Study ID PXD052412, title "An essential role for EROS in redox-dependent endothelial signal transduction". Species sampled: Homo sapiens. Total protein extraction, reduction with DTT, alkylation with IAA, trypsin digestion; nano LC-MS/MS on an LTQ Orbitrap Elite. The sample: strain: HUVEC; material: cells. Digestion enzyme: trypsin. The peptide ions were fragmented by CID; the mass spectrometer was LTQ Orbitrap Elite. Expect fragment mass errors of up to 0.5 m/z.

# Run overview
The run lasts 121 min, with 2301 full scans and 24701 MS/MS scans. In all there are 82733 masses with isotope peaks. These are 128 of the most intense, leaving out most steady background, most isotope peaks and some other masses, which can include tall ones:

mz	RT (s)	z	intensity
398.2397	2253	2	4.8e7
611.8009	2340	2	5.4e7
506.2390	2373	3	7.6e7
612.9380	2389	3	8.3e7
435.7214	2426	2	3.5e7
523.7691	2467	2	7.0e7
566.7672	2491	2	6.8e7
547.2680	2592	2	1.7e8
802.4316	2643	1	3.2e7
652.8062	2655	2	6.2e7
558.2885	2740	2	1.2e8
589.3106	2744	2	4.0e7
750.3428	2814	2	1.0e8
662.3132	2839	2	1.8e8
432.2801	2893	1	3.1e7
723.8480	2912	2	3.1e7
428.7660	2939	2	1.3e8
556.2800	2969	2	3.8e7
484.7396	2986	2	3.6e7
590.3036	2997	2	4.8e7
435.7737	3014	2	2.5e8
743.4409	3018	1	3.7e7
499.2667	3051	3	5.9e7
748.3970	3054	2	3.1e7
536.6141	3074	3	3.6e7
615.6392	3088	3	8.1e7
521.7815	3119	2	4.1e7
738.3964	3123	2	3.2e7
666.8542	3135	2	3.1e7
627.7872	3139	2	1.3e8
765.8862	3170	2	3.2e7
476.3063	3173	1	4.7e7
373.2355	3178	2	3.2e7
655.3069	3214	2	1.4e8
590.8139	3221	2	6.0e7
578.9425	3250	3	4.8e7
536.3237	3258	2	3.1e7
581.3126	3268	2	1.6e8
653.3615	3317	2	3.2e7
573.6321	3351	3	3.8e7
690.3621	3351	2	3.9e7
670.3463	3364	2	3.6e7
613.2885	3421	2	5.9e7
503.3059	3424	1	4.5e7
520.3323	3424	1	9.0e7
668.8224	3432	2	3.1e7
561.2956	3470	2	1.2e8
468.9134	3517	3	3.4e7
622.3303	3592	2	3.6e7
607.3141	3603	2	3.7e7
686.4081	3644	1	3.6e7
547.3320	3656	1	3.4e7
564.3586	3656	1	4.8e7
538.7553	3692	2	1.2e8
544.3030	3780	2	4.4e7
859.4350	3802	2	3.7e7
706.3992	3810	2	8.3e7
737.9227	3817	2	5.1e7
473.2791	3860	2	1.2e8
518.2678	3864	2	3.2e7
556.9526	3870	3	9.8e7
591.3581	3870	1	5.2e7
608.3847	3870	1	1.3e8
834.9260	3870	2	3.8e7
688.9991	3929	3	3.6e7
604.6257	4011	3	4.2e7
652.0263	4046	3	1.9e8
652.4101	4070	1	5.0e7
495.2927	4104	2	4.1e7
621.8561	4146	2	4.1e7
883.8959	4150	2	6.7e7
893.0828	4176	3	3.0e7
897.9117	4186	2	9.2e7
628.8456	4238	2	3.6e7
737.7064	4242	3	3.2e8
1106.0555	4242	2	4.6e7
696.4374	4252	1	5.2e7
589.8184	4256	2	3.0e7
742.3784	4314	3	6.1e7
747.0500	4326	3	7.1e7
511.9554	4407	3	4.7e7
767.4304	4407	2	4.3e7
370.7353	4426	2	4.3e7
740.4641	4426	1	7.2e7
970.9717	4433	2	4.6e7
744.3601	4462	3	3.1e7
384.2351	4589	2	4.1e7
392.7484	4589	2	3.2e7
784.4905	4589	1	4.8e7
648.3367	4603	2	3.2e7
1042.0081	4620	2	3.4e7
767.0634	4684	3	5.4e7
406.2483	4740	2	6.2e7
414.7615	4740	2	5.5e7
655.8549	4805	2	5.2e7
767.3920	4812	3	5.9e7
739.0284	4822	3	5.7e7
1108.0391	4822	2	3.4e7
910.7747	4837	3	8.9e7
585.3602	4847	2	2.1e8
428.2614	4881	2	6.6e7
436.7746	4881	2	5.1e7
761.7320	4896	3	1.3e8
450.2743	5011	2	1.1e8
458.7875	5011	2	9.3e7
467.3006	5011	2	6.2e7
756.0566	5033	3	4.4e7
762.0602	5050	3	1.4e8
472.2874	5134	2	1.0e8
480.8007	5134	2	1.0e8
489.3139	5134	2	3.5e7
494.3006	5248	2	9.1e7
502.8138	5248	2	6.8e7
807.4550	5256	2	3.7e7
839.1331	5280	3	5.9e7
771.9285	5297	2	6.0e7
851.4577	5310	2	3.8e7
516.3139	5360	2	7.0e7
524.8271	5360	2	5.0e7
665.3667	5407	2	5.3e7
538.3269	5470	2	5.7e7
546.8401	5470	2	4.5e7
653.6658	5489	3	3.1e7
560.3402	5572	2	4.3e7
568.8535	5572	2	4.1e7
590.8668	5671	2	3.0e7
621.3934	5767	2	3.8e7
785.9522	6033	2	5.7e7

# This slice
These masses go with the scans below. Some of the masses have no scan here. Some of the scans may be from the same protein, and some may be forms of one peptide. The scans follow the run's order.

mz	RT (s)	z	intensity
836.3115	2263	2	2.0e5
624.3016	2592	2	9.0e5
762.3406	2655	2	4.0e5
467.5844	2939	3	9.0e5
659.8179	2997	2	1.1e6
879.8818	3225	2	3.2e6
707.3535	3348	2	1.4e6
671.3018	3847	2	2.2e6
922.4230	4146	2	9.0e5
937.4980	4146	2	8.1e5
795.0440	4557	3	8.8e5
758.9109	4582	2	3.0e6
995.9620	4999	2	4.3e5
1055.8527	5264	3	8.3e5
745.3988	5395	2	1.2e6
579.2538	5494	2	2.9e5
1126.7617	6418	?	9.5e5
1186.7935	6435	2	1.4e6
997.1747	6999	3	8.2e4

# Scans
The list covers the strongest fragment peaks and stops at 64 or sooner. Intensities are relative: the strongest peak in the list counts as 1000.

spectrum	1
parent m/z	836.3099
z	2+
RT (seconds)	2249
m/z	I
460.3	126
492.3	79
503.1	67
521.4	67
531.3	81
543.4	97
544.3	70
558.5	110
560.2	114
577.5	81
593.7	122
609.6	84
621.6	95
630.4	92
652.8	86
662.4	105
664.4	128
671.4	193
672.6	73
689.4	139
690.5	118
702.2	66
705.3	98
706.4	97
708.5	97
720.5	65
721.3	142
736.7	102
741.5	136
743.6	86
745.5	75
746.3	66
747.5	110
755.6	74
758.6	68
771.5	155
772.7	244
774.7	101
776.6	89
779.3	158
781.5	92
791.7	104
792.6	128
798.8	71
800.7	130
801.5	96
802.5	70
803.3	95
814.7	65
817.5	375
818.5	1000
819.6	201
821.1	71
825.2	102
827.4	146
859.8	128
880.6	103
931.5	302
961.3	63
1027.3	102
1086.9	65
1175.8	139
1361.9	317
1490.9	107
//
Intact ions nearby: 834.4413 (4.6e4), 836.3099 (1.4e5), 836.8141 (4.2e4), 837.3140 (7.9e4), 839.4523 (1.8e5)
Peak labels: 1361.9 b14; 931.5 b10; 827.4 prec-H2O++; 1175.8 b12; 741.5 y6; 1490.9 b15; 630.4 b7; 745.5 b8
Possible identities: {"EVGADSADGEDEGEEY": "medium, 65%"}

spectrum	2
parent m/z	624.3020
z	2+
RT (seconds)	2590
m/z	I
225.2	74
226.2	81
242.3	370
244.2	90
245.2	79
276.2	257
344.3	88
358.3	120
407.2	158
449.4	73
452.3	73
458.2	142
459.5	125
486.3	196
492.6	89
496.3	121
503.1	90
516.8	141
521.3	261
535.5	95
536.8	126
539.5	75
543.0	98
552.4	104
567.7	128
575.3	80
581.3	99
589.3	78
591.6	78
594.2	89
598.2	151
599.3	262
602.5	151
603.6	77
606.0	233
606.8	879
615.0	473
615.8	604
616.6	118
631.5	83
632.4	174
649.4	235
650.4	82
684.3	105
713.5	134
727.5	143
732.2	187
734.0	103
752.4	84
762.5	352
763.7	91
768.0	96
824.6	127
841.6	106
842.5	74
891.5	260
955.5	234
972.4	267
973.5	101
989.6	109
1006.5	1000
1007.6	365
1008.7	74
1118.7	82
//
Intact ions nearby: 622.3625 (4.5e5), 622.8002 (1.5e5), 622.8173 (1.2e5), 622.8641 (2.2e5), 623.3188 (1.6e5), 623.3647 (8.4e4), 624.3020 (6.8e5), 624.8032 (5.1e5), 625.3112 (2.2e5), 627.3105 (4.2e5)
Peak labels: 1006.5 y8; 615.8 prec-H2O++; 242.3 b2; 1007.6 y8 isotope; 762.5 y6; 972.4 b8; 599.3 b5; 521.3 y4; 891.5 y7; 276.2 y2; 649.4 y5; 955.5 b8-NH3; 486.3 b4; 407.2 y3; 727.5 b6; 458.2 a4; 841.6 b7; 973.5 b8 isotope; 581.3 b5-H2O; 650.4 y5 isotope; 225.2 b2-NH3
Possible identities: {"LQDEIQNMKE": "high, 99%"}

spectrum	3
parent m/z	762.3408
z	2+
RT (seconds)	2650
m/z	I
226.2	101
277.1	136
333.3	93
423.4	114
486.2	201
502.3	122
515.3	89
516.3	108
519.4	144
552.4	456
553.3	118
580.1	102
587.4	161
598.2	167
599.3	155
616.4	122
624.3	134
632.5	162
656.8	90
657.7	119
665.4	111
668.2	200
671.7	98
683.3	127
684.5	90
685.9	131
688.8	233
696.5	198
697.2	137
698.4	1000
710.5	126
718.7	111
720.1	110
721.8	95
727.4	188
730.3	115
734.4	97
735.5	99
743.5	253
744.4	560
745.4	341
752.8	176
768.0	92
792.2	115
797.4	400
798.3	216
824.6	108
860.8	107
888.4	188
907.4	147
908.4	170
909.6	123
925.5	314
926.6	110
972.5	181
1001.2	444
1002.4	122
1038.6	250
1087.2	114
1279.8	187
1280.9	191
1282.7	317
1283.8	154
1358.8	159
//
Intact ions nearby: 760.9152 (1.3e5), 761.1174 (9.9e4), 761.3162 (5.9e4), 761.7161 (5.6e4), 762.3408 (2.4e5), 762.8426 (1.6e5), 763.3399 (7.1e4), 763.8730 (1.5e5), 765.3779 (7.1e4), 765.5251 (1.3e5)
Compared with scan 2, this peptide measures about 276.08 Da heavier. The peaks in common include that scan's b4, b6 and b8. Shifted by that mass: scan 2's y2 to 552.4 (y4 here), y3 to 683.3 (y5 here), y4 to 797.4 (y6 here), y5 to 925.5 (y7 here), y6 to 1038.6 (y8 here).
Peak labels: 552.4 y4; 797.4 y6; 1282.7 y10; 925.5 y7; 1038.6 y8; 798.3 y6 isotope; 486.2 b4; 727.4 b6; 972.5 b8; 908.4 y7-NH3; 1358.8 b11; 1283.8 y10 isotope; 907.4 y7-H2O; 277.1 y2-H2O; 683.3 y5; 710.5 b6-NH3; 909.6 y7-NH3 isotope; 553.3 y4 isotope; 665.4 y5-H2O; 926.6 y7 isotope
Possible identities: {"LQDEIQNMKEEM[Oxidation]": "high, 99%"}

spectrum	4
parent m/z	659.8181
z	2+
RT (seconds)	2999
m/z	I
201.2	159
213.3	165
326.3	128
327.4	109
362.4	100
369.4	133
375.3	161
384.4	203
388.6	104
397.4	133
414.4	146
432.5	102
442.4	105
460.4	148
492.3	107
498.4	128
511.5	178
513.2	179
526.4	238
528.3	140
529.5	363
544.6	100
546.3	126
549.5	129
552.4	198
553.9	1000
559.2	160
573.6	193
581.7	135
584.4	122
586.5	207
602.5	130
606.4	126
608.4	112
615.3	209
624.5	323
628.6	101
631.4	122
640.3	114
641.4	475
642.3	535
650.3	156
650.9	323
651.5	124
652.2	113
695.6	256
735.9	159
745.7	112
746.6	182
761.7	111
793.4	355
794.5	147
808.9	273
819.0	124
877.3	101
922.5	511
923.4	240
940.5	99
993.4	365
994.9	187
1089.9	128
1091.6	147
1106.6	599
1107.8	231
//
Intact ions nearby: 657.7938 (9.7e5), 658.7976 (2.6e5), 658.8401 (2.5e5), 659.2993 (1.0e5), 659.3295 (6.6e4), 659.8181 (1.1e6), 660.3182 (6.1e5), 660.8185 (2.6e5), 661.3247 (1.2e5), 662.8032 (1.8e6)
Peak labels: 553.9 y9++; 1106.6 y9; 922.5 y7; 641.4 b6; 993.4 y8; 793.4 y6; 650.9 prec-H2O++; 923.4 y7 isotope; 526.4 b5; 1107.8 y9 isotope; 213.3 b2; 794.5 y6 isotope; 369.4 a4; 397.4 b4; 549.5 y4; 326.3 b3
Possible identities: {"LVLAEDEEMNR": "high, 99%"}

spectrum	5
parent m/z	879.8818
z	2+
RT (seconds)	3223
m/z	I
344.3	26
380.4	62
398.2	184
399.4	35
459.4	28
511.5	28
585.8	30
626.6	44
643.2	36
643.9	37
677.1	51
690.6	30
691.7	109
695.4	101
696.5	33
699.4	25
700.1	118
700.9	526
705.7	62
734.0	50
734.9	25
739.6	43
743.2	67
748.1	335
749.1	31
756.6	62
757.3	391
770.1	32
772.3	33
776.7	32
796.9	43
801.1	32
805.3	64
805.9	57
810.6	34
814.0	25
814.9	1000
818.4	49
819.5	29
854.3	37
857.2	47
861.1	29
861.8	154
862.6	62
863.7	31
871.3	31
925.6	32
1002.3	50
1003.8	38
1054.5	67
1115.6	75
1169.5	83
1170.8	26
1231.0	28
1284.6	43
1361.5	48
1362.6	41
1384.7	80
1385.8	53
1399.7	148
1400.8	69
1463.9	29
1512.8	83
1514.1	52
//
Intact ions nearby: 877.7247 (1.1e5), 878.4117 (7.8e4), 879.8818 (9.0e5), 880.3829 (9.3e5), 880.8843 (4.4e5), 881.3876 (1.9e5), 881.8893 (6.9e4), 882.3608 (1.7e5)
Peak labels: 757.3 b14++; 748.1 b14-H2O++; 398.2 b4; 1399.7 b13; 700.1 b13++; 695.4 b7; 1169.5 b11; 1512.8 b14; 1400.8 b13 isotope; 1054.5 b10; 380.4 b4-H2O; 1361.5 y12; 1284.6 b12; 1362.6 y12 isotope; 399.4 b4 isotope; 810.6 b8; 696.5 b7 isotope
Possible identities: {"KPATPAEDDEDDDIDL": "high, 99%"}

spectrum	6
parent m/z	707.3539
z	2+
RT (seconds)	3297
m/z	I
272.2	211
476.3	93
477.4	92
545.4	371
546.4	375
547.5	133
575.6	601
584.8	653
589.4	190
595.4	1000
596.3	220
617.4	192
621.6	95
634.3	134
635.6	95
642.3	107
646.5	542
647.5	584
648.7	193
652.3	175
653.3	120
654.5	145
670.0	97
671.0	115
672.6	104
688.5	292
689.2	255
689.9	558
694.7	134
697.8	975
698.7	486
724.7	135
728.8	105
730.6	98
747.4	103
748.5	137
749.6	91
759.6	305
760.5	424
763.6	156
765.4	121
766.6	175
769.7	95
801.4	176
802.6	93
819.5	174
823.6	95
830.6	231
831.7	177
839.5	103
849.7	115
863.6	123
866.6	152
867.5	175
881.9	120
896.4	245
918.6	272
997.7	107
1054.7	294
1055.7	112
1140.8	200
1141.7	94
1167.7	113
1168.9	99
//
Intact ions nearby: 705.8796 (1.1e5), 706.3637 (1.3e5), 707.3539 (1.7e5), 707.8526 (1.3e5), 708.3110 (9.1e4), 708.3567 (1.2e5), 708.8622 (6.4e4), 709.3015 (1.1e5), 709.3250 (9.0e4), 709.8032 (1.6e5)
Peak labels: 595.4 y5; 575.6 b6 or y11-H2O++; 1054.7 y10; 896.4 y8; 596.3 y5 isotope; 801.4 b8-H2O; 819.5 b8; 1167.7 y11; 1055.7 y10 isotope; 997.7 y9; 839.5 y7; 802.6 b8-H2O isotope
Possible identities: {"FVLGTGDEPPPER": "high, 99%"}

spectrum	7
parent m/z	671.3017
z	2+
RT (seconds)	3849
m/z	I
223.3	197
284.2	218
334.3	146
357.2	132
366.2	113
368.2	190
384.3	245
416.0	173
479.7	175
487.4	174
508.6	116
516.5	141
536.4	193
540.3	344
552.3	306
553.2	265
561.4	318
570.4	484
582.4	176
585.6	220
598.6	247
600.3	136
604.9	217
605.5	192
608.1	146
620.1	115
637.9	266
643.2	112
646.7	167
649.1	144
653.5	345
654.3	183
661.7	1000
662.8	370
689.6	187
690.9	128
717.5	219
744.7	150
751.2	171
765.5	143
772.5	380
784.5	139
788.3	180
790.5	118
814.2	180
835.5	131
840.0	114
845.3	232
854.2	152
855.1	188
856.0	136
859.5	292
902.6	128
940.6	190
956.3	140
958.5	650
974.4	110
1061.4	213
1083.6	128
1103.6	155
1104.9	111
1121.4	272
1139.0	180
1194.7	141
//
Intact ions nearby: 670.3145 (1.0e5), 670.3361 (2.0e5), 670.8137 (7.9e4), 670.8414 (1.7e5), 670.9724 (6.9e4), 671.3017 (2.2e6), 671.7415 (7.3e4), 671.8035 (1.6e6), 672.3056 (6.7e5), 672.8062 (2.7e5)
Peak labels: 958.5 b10; 570.4 y5; 772.5 b8; 552.3 y5-H2O; 859.5 b9; 384.3 y3; 845.3 y8; 717.5 y6; 536.4 b6-H2O; 368.2 b4; 940.6 b10-H2O; 788.3 y7; 1103.6 b11-H2O; 366.2 y3-H2O; 974.4 y9
Possible identities: {"NGPVEGAFSVYSD": "high, 99%"}

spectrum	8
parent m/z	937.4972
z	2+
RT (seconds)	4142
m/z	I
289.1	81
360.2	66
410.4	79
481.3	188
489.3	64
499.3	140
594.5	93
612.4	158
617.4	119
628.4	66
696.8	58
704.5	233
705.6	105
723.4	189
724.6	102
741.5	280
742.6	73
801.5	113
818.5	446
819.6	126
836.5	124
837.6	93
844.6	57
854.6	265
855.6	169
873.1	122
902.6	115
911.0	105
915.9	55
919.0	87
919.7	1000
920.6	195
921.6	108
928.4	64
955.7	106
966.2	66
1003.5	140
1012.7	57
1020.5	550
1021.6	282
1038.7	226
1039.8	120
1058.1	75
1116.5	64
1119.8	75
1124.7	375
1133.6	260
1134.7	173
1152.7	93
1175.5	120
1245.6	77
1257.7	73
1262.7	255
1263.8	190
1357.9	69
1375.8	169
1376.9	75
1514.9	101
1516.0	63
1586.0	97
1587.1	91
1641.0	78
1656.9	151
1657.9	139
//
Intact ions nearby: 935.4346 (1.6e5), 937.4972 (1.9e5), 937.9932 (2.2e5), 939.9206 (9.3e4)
Peak labels: 919.7 y9; 1020.5 y10; 818.5 y8; 1021.6 y10 isotope; 741.5 b7; 854.6 b8; 1133.6 y11; 1262.7 y12; 704.5 y7; 1038.7 b10-H2O; 920.6 y9 isotope; 1263.8 y12 isotope; 723.4 b7-H2O; 481.3 b5-H2O; 1134.7 y11 isotope; 855.6 b8 isotope; 1375.8 y13; 612.4 b6; 1656.9 b16; 1003.5 y10-NH3; 499.3 b5; 1657.9 b16 isotope; 819.6 y8 isotope; 836.5 b8-H2O; 1039.8 b10-H2O isotope; 617.4 y6; 902.6 y9-NH3; 801.5 y8-NH3; 955.7 b9; 705.6 y7 isotope; 724.6 b7-H2O isotope; 1514.9 b14; 1152.7 b11-H2O; 594.5 b6-H2O; 289.1 y3; 410.4 b4-H2O; 1245.6 y12-NH3; 1376.9 y13 isotope; 1257.7 b12; 742.6 b7 isotope; 360.2 y4; 489.3 y5; 1116.5 y11-NH3; 928.4 prec-H2O++; 1516.0 b14 isotope; 844.6 y16++
Possible identities: {"SVQLAIEITTNSQEAAAK": "high, 99%"}

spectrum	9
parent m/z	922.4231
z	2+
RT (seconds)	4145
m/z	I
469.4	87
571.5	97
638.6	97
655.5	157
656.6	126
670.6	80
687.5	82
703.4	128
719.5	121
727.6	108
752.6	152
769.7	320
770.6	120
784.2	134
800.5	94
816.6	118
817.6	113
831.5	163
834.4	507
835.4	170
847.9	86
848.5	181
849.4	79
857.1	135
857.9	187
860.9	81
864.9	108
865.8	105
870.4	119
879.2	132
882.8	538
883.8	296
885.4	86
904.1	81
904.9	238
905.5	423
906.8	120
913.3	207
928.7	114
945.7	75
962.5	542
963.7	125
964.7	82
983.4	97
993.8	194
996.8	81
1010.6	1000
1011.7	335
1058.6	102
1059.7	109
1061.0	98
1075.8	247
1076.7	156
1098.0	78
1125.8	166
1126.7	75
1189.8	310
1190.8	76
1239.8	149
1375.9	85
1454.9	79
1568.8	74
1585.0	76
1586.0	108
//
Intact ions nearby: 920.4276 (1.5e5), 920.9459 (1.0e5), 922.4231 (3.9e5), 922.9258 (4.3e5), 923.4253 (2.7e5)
Peak labels: 1010.6 b8; 962.5 y8; 882.8 b7; 834.4 y7; 1011.7 b8 isotope; 769.7 b6; 1189.8 y10; 883.8 b7 isotope; 1075.8 y9; 993.8 b8-NH3; 835.4 y7 isotope; 1125.8 b9; 655.5 b5; 1076.7 y9 isotope; 752.6 b6-NH3; 1239.8 b10; 963.7 y8 isotope; 719.5 y6; 770.6 b6 isotope; 816.6 y7-H2O; 1058.6 y9-NH3; 638.6 b5-NH3; 469.4 b4; 1375.9 y11; 1098.0 a9; 1190.8 y10 isotope; 1585.0 b13; 1126.7 b9 isotope; 945.7 y8-NH3
Possible identities: {"IVQQWNLQDNDDDQL": "high, 99%"}

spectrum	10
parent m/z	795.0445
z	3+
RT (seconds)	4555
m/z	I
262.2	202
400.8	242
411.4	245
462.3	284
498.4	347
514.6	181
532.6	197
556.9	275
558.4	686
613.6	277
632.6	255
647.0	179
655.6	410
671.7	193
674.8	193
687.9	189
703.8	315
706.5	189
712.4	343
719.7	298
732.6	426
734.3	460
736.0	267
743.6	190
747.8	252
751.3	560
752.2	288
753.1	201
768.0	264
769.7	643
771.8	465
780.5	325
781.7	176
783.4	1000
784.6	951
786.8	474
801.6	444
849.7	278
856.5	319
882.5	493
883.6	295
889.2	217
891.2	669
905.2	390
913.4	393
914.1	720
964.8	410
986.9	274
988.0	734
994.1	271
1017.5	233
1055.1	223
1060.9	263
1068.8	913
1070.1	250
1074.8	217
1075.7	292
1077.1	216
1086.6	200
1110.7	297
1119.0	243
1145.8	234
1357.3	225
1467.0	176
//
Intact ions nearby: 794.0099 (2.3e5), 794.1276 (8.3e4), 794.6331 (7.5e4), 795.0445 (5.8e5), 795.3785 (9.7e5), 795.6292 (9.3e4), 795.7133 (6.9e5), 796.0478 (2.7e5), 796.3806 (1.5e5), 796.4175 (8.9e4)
Against scan 9, this peptide measures about 539.28 Da heavier. Recurring here: that scan's b5, b6 and b7.
Peak labels: 1068.8 b17++; 558.4 y4; 769.7 b6; 751.3 y12++; 882.5 b7; 655.6 b5; 913.4 b15++; 883.6 b7 isotope; 986.9 b16++; 411.4 y3; 1119.0 b18++; 1077.1 y17-H2O++; 671.7 y5
Possible identities: {"IVQQWNLQDNDDDQLFYTK": "fairly high, 90%"}

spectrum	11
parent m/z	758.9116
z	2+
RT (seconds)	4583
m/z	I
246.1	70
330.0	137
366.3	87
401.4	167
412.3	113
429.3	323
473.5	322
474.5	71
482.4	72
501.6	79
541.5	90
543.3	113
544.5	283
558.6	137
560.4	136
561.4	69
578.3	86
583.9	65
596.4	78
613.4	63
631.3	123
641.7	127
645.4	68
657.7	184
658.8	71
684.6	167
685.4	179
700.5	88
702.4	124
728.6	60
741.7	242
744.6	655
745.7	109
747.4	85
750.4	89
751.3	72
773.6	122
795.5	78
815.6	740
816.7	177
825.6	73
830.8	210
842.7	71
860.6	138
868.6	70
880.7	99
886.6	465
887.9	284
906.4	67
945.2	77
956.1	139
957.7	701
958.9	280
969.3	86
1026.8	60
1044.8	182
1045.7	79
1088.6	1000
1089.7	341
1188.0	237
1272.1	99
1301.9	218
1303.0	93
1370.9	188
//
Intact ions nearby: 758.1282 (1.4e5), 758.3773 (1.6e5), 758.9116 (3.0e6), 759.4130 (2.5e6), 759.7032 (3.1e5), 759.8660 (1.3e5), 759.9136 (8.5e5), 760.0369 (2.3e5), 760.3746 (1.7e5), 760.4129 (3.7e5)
Peak labels: 1088.6 y11; 815.6 y8; 957.7 y10; 744.6 y7; 886.6 y9; 1089.7 y11 isotope; 429.3 b4; 473.5 y4; 544.5 y5; 958.9 y10 isotope; 1188.0 y12; 1301.9 y13; 1370.9 b14; 657.7 y6; 1044.8 b11; 685.4 b7-NH3; 816.7 y8 isotope; 401.4 a4; 684.6 b7-H2O; 860.6 b9; 560.4 b5; 702.4 b7; 631.3 b6; 773.6 b8; 543.3 b5-NH3; 412.3 b4-NH3; 745.7 y7 isotope; 1303.0 y13 isotope; 750.4 prec-H2O++; 1045.7 b11 isotope; 474.5 y4 isotope; 842.7 b9-H2O; 658.8 y6 isotope; 246.1 y2; 868.6 y9-H2O; 613.4 b6-H2O; 1026.8 b11-H2O
Possible identities: {"SQNVMAAASIANIVK": "high, 99%"}

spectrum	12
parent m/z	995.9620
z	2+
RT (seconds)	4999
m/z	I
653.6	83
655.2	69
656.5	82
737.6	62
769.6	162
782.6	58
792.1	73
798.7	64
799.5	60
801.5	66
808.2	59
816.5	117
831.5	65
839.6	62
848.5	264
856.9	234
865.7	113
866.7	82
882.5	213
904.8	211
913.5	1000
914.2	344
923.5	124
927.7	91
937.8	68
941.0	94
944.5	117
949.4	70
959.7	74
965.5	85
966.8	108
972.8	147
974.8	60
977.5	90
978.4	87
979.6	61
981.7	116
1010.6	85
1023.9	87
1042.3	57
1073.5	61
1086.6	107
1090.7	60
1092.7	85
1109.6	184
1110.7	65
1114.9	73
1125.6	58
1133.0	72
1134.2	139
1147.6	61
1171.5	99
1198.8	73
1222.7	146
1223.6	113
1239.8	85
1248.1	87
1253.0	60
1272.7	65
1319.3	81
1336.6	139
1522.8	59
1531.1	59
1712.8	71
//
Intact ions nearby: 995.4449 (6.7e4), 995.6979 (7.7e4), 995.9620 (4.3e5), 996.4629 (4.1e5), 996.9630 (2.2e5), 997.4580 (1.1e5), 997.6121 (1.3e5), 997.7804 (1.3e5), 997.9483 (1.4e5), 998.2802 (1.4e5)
Relative to scan 9, the neutral mass is about 147.08 Da heavier. The peaks in common include that scan's b6, b7, b8, b9 and b10. Shifted by that mass: scan 9's y7 to 981.7 (y8 here), y8 to 1109.6 (y9 here), y9 to 1222.7 (y10 here), y10 to 1336.6 (y11 here), y11 to 1522.8 (y12 here).
Peak labels: 848.5 y7-H2O; 882.5 b7; 1109.6 y9; 769.6 b6; 1222.7 y10; 1336.6 y11; 981.7 y8; 1223.6 y10 isotope; 865.7 b7-NH3; 1010.6 b8; 1239.8 b10; 1712.8 b14; 1110.7 y9 isotope; 1522.8 y12; 1125.6 b9
Possible identities: {"IVQQWNLQDNDDDQLF": "high, 99%"}

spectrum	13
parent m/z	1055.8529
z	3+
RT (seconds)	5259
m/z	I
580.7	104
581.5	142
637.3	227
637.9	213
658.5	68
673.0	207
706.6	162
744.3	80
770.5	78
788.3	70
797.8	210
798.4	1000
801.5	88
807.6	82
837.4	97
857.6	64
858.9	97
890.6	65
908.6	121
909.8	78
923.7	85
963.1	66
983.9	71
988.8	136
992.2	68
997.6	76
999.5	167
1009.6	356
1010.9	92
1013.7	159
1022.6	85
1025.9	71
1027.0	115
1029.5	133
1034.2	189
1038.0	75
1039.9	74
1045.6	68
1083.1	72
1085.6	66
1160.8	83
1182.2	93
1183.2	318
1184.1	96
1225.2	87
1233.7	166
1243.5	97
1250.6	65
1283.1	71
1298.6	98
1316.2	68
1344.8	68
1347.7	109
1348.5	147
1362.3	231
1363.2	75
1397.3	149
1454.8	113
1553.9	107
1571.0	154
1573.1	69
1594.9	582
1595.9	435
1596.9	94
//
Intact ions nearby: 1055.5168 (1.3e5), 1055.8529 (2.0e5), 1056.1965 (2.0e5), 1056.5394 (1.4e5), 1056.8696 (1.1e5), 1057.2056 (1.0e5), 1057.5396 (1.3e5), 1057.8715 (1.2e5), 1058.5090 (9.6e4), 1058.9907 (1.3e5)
Peak labels: 798.4 y15++; 1183.2 y22++; 1362.3 y26++; 1233.7 y23++; 1571.0 b15; 1029.5 y9; 1298.6 y24++; 801.5 b8; 1160.8 b11; 997.6 b10; 1344.8 b13
Possible identities: {"SPEEGAETPVYLALLPPDAEGPHGQ[Deamidated]FVSEK": "low, 60%", "SPEEGAETPVYLALLPPDAEGPHGQFVSEK as its M+1 isotope": "very low, 15%"}
A deamidated peptide is hard to tell from a heavier isotope of the unmodified one.

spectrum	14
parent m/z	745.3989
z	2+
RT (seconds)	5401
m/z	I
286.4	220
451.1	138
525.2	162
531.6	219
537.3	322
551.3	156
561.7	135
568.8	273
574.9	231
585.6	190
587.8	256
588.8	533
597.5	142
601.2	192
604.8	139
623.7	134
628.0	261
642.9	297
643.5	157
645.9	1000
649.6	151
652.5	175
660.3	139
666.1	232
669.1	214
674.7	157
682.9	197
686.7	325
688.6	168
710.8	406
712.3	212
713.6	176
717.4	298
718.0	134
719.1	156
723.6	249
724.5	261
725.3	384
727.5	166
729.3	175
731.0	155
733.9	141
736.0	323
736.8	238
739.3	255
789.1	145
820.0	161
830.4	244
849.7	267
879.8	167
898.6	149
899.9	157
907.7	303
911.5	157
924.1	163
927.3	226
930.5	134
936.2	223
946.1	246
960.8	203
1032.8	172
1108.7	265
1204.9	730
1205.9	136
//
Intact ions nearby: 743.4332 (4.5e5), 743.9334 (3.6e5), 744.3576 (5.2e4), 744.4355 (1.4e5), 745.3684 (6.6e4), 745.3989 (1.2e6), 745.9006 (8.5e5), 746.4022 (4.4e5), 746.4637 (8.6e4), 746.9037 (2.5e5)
Peak labels: no ion series assigned
Possible identities: not identified

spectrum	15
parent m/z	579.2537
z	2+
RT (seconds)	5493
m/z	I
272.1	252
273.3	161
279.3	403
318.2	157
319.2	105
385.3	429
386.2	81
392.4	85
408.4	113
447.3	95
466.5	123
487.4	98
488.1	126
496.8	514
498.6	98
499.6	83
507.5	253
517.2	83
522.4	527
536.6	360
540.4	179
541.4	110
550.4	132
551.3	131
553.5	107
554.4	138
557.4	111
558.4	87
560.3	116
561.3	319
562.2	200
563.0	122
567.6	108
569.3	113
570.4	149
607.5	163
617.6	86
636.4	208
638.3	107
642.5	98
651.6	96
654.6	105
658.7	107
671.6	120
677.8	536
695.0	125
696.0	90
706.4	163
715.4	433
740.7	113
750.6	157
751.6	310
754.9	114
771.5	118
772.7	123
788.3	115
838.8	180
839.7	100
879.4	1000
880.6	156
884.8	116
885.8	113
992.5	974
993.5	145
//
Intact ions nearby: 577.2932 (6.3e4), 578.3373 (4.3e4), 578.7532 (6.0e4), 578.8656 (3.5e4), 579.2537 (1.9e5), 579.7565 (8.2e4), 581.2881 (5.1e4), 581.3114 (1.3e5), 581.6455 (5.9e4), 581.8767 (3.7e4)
Peak labels: 879.4 y7 or b7; 992.5 b8; 522.4 b4; 279.3 y2 or b2; 751.6 y6; 636.4 y5; 750.6 b6; 570.4 prec-H2O++; 993.5 b8 isotope; 408.4 y3
Possible identities: {"FMQDPMEIF": "high, 98%"}

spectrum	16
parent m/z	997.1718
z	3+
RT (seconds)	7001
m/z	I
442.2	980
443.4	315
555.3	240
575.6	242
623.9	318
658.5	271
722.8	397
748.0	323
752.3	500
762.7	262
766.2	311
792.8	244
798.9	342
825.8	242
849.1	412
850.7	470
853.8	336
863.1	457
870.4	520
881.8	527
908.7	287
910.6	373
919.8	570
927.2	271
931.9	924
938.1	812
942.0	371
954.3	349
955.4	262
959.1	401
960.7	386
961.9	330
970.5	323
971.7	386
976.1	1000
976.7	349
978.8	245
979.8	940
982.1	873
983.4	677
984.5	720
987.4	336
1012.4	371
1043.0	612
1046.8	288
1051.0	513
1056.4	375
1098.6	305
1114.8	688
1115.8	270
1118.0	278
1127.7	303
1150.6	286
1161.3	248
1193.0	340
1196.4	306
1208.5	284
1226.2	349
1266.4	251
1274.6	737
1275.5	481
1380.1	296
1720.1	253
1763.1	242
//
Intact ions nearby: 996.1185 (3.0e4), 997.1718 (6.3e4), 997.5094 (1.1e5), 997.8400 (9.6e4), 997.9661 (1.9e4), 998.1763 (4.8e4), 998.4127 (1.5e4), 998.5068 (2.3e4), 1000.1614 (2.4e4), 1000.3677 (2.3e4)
Peak labels: 442.2 y4; 1274.6 b25++; 1114.8 y11; 881.8 b17++; 910.6 y9; 1012.4 b10; 443.4 y4 isotope; 1380.1 b27++; 1150.6 y22-H2O++; 1208.5 y23++; 1118.0 b22++; 1115.8 y11 isotope; 1763.1 b17; 825.8 b16++
Possible identities: {"ITDGSTPINLFNTAFGLLGM[Oxidation]GPEGQPLGR": "fairly high, 85%"}

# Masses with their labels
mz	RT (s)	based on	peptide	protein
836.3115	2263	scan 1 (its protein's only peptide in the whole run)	EVGADSADGEDEGEEY (uncertain)	TUBA1C, if the peptide is right (rests on one peptide)
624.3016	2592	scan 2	LQDEIQNMKE	VIM
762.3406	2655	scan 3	LQDEIQNMKEEM[Oxidation]	VIM
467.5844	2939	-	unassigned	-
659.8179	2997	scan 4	LVLAEDEEMNR	GNAI2 (or a close relative)
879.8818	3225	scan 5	KPATPAEDDEDDDIDL	EEF1D
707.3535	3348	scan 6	FVLGTGDEPPPER	MYOF
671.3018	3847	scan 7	NGPVEGAFSVYSD	CTSB
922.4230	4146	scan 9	IVQQWNLQDNDDDQL	PLOD2
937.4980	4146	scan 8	SVQLAIEITTNSQEAAAK	MVP
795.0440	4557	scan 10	IVQQWNLQDNDDDQLFYTK	PLOD2
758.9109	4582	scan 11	SQNVMAAASIANIVK	TCP1
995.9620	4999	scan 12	IVQQWNLQDNDDDQLF	PLOD2
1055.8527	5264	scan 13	SPEEGAETPVYLALLPPDAEGPHGQ[Deamidated]FVSEK (uncertain)	CBR1, if the peptide is right
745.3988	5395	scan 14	unassigned	-
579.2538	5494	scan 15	FMQDPMEIF	DDX39B
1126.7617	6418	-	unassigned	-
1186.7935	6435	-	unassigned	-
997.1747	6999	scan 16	ITDGSTPINLFNTAFGLLGM[Oxidation]GPEGQPLGR	MVP

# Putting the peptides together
- Scans 2 and 3: 2 peptides of Vimentin (VIM, P08670). These scans cover residues 365-376 of its 466 residues.
- Scans 8 and 16: 2 peptides of Major vault protein (MVP, Q14764). These scans cover residues 657-674 and 832-860 of its 893 residues.
- Scans 9, 10 and 12: 3 peptides of Procollagen-lysine,2-oxoglutarate 5-dioxygenase 2 (PLOD2, O00469). These scans cover residues 179-197 of its 737 residues.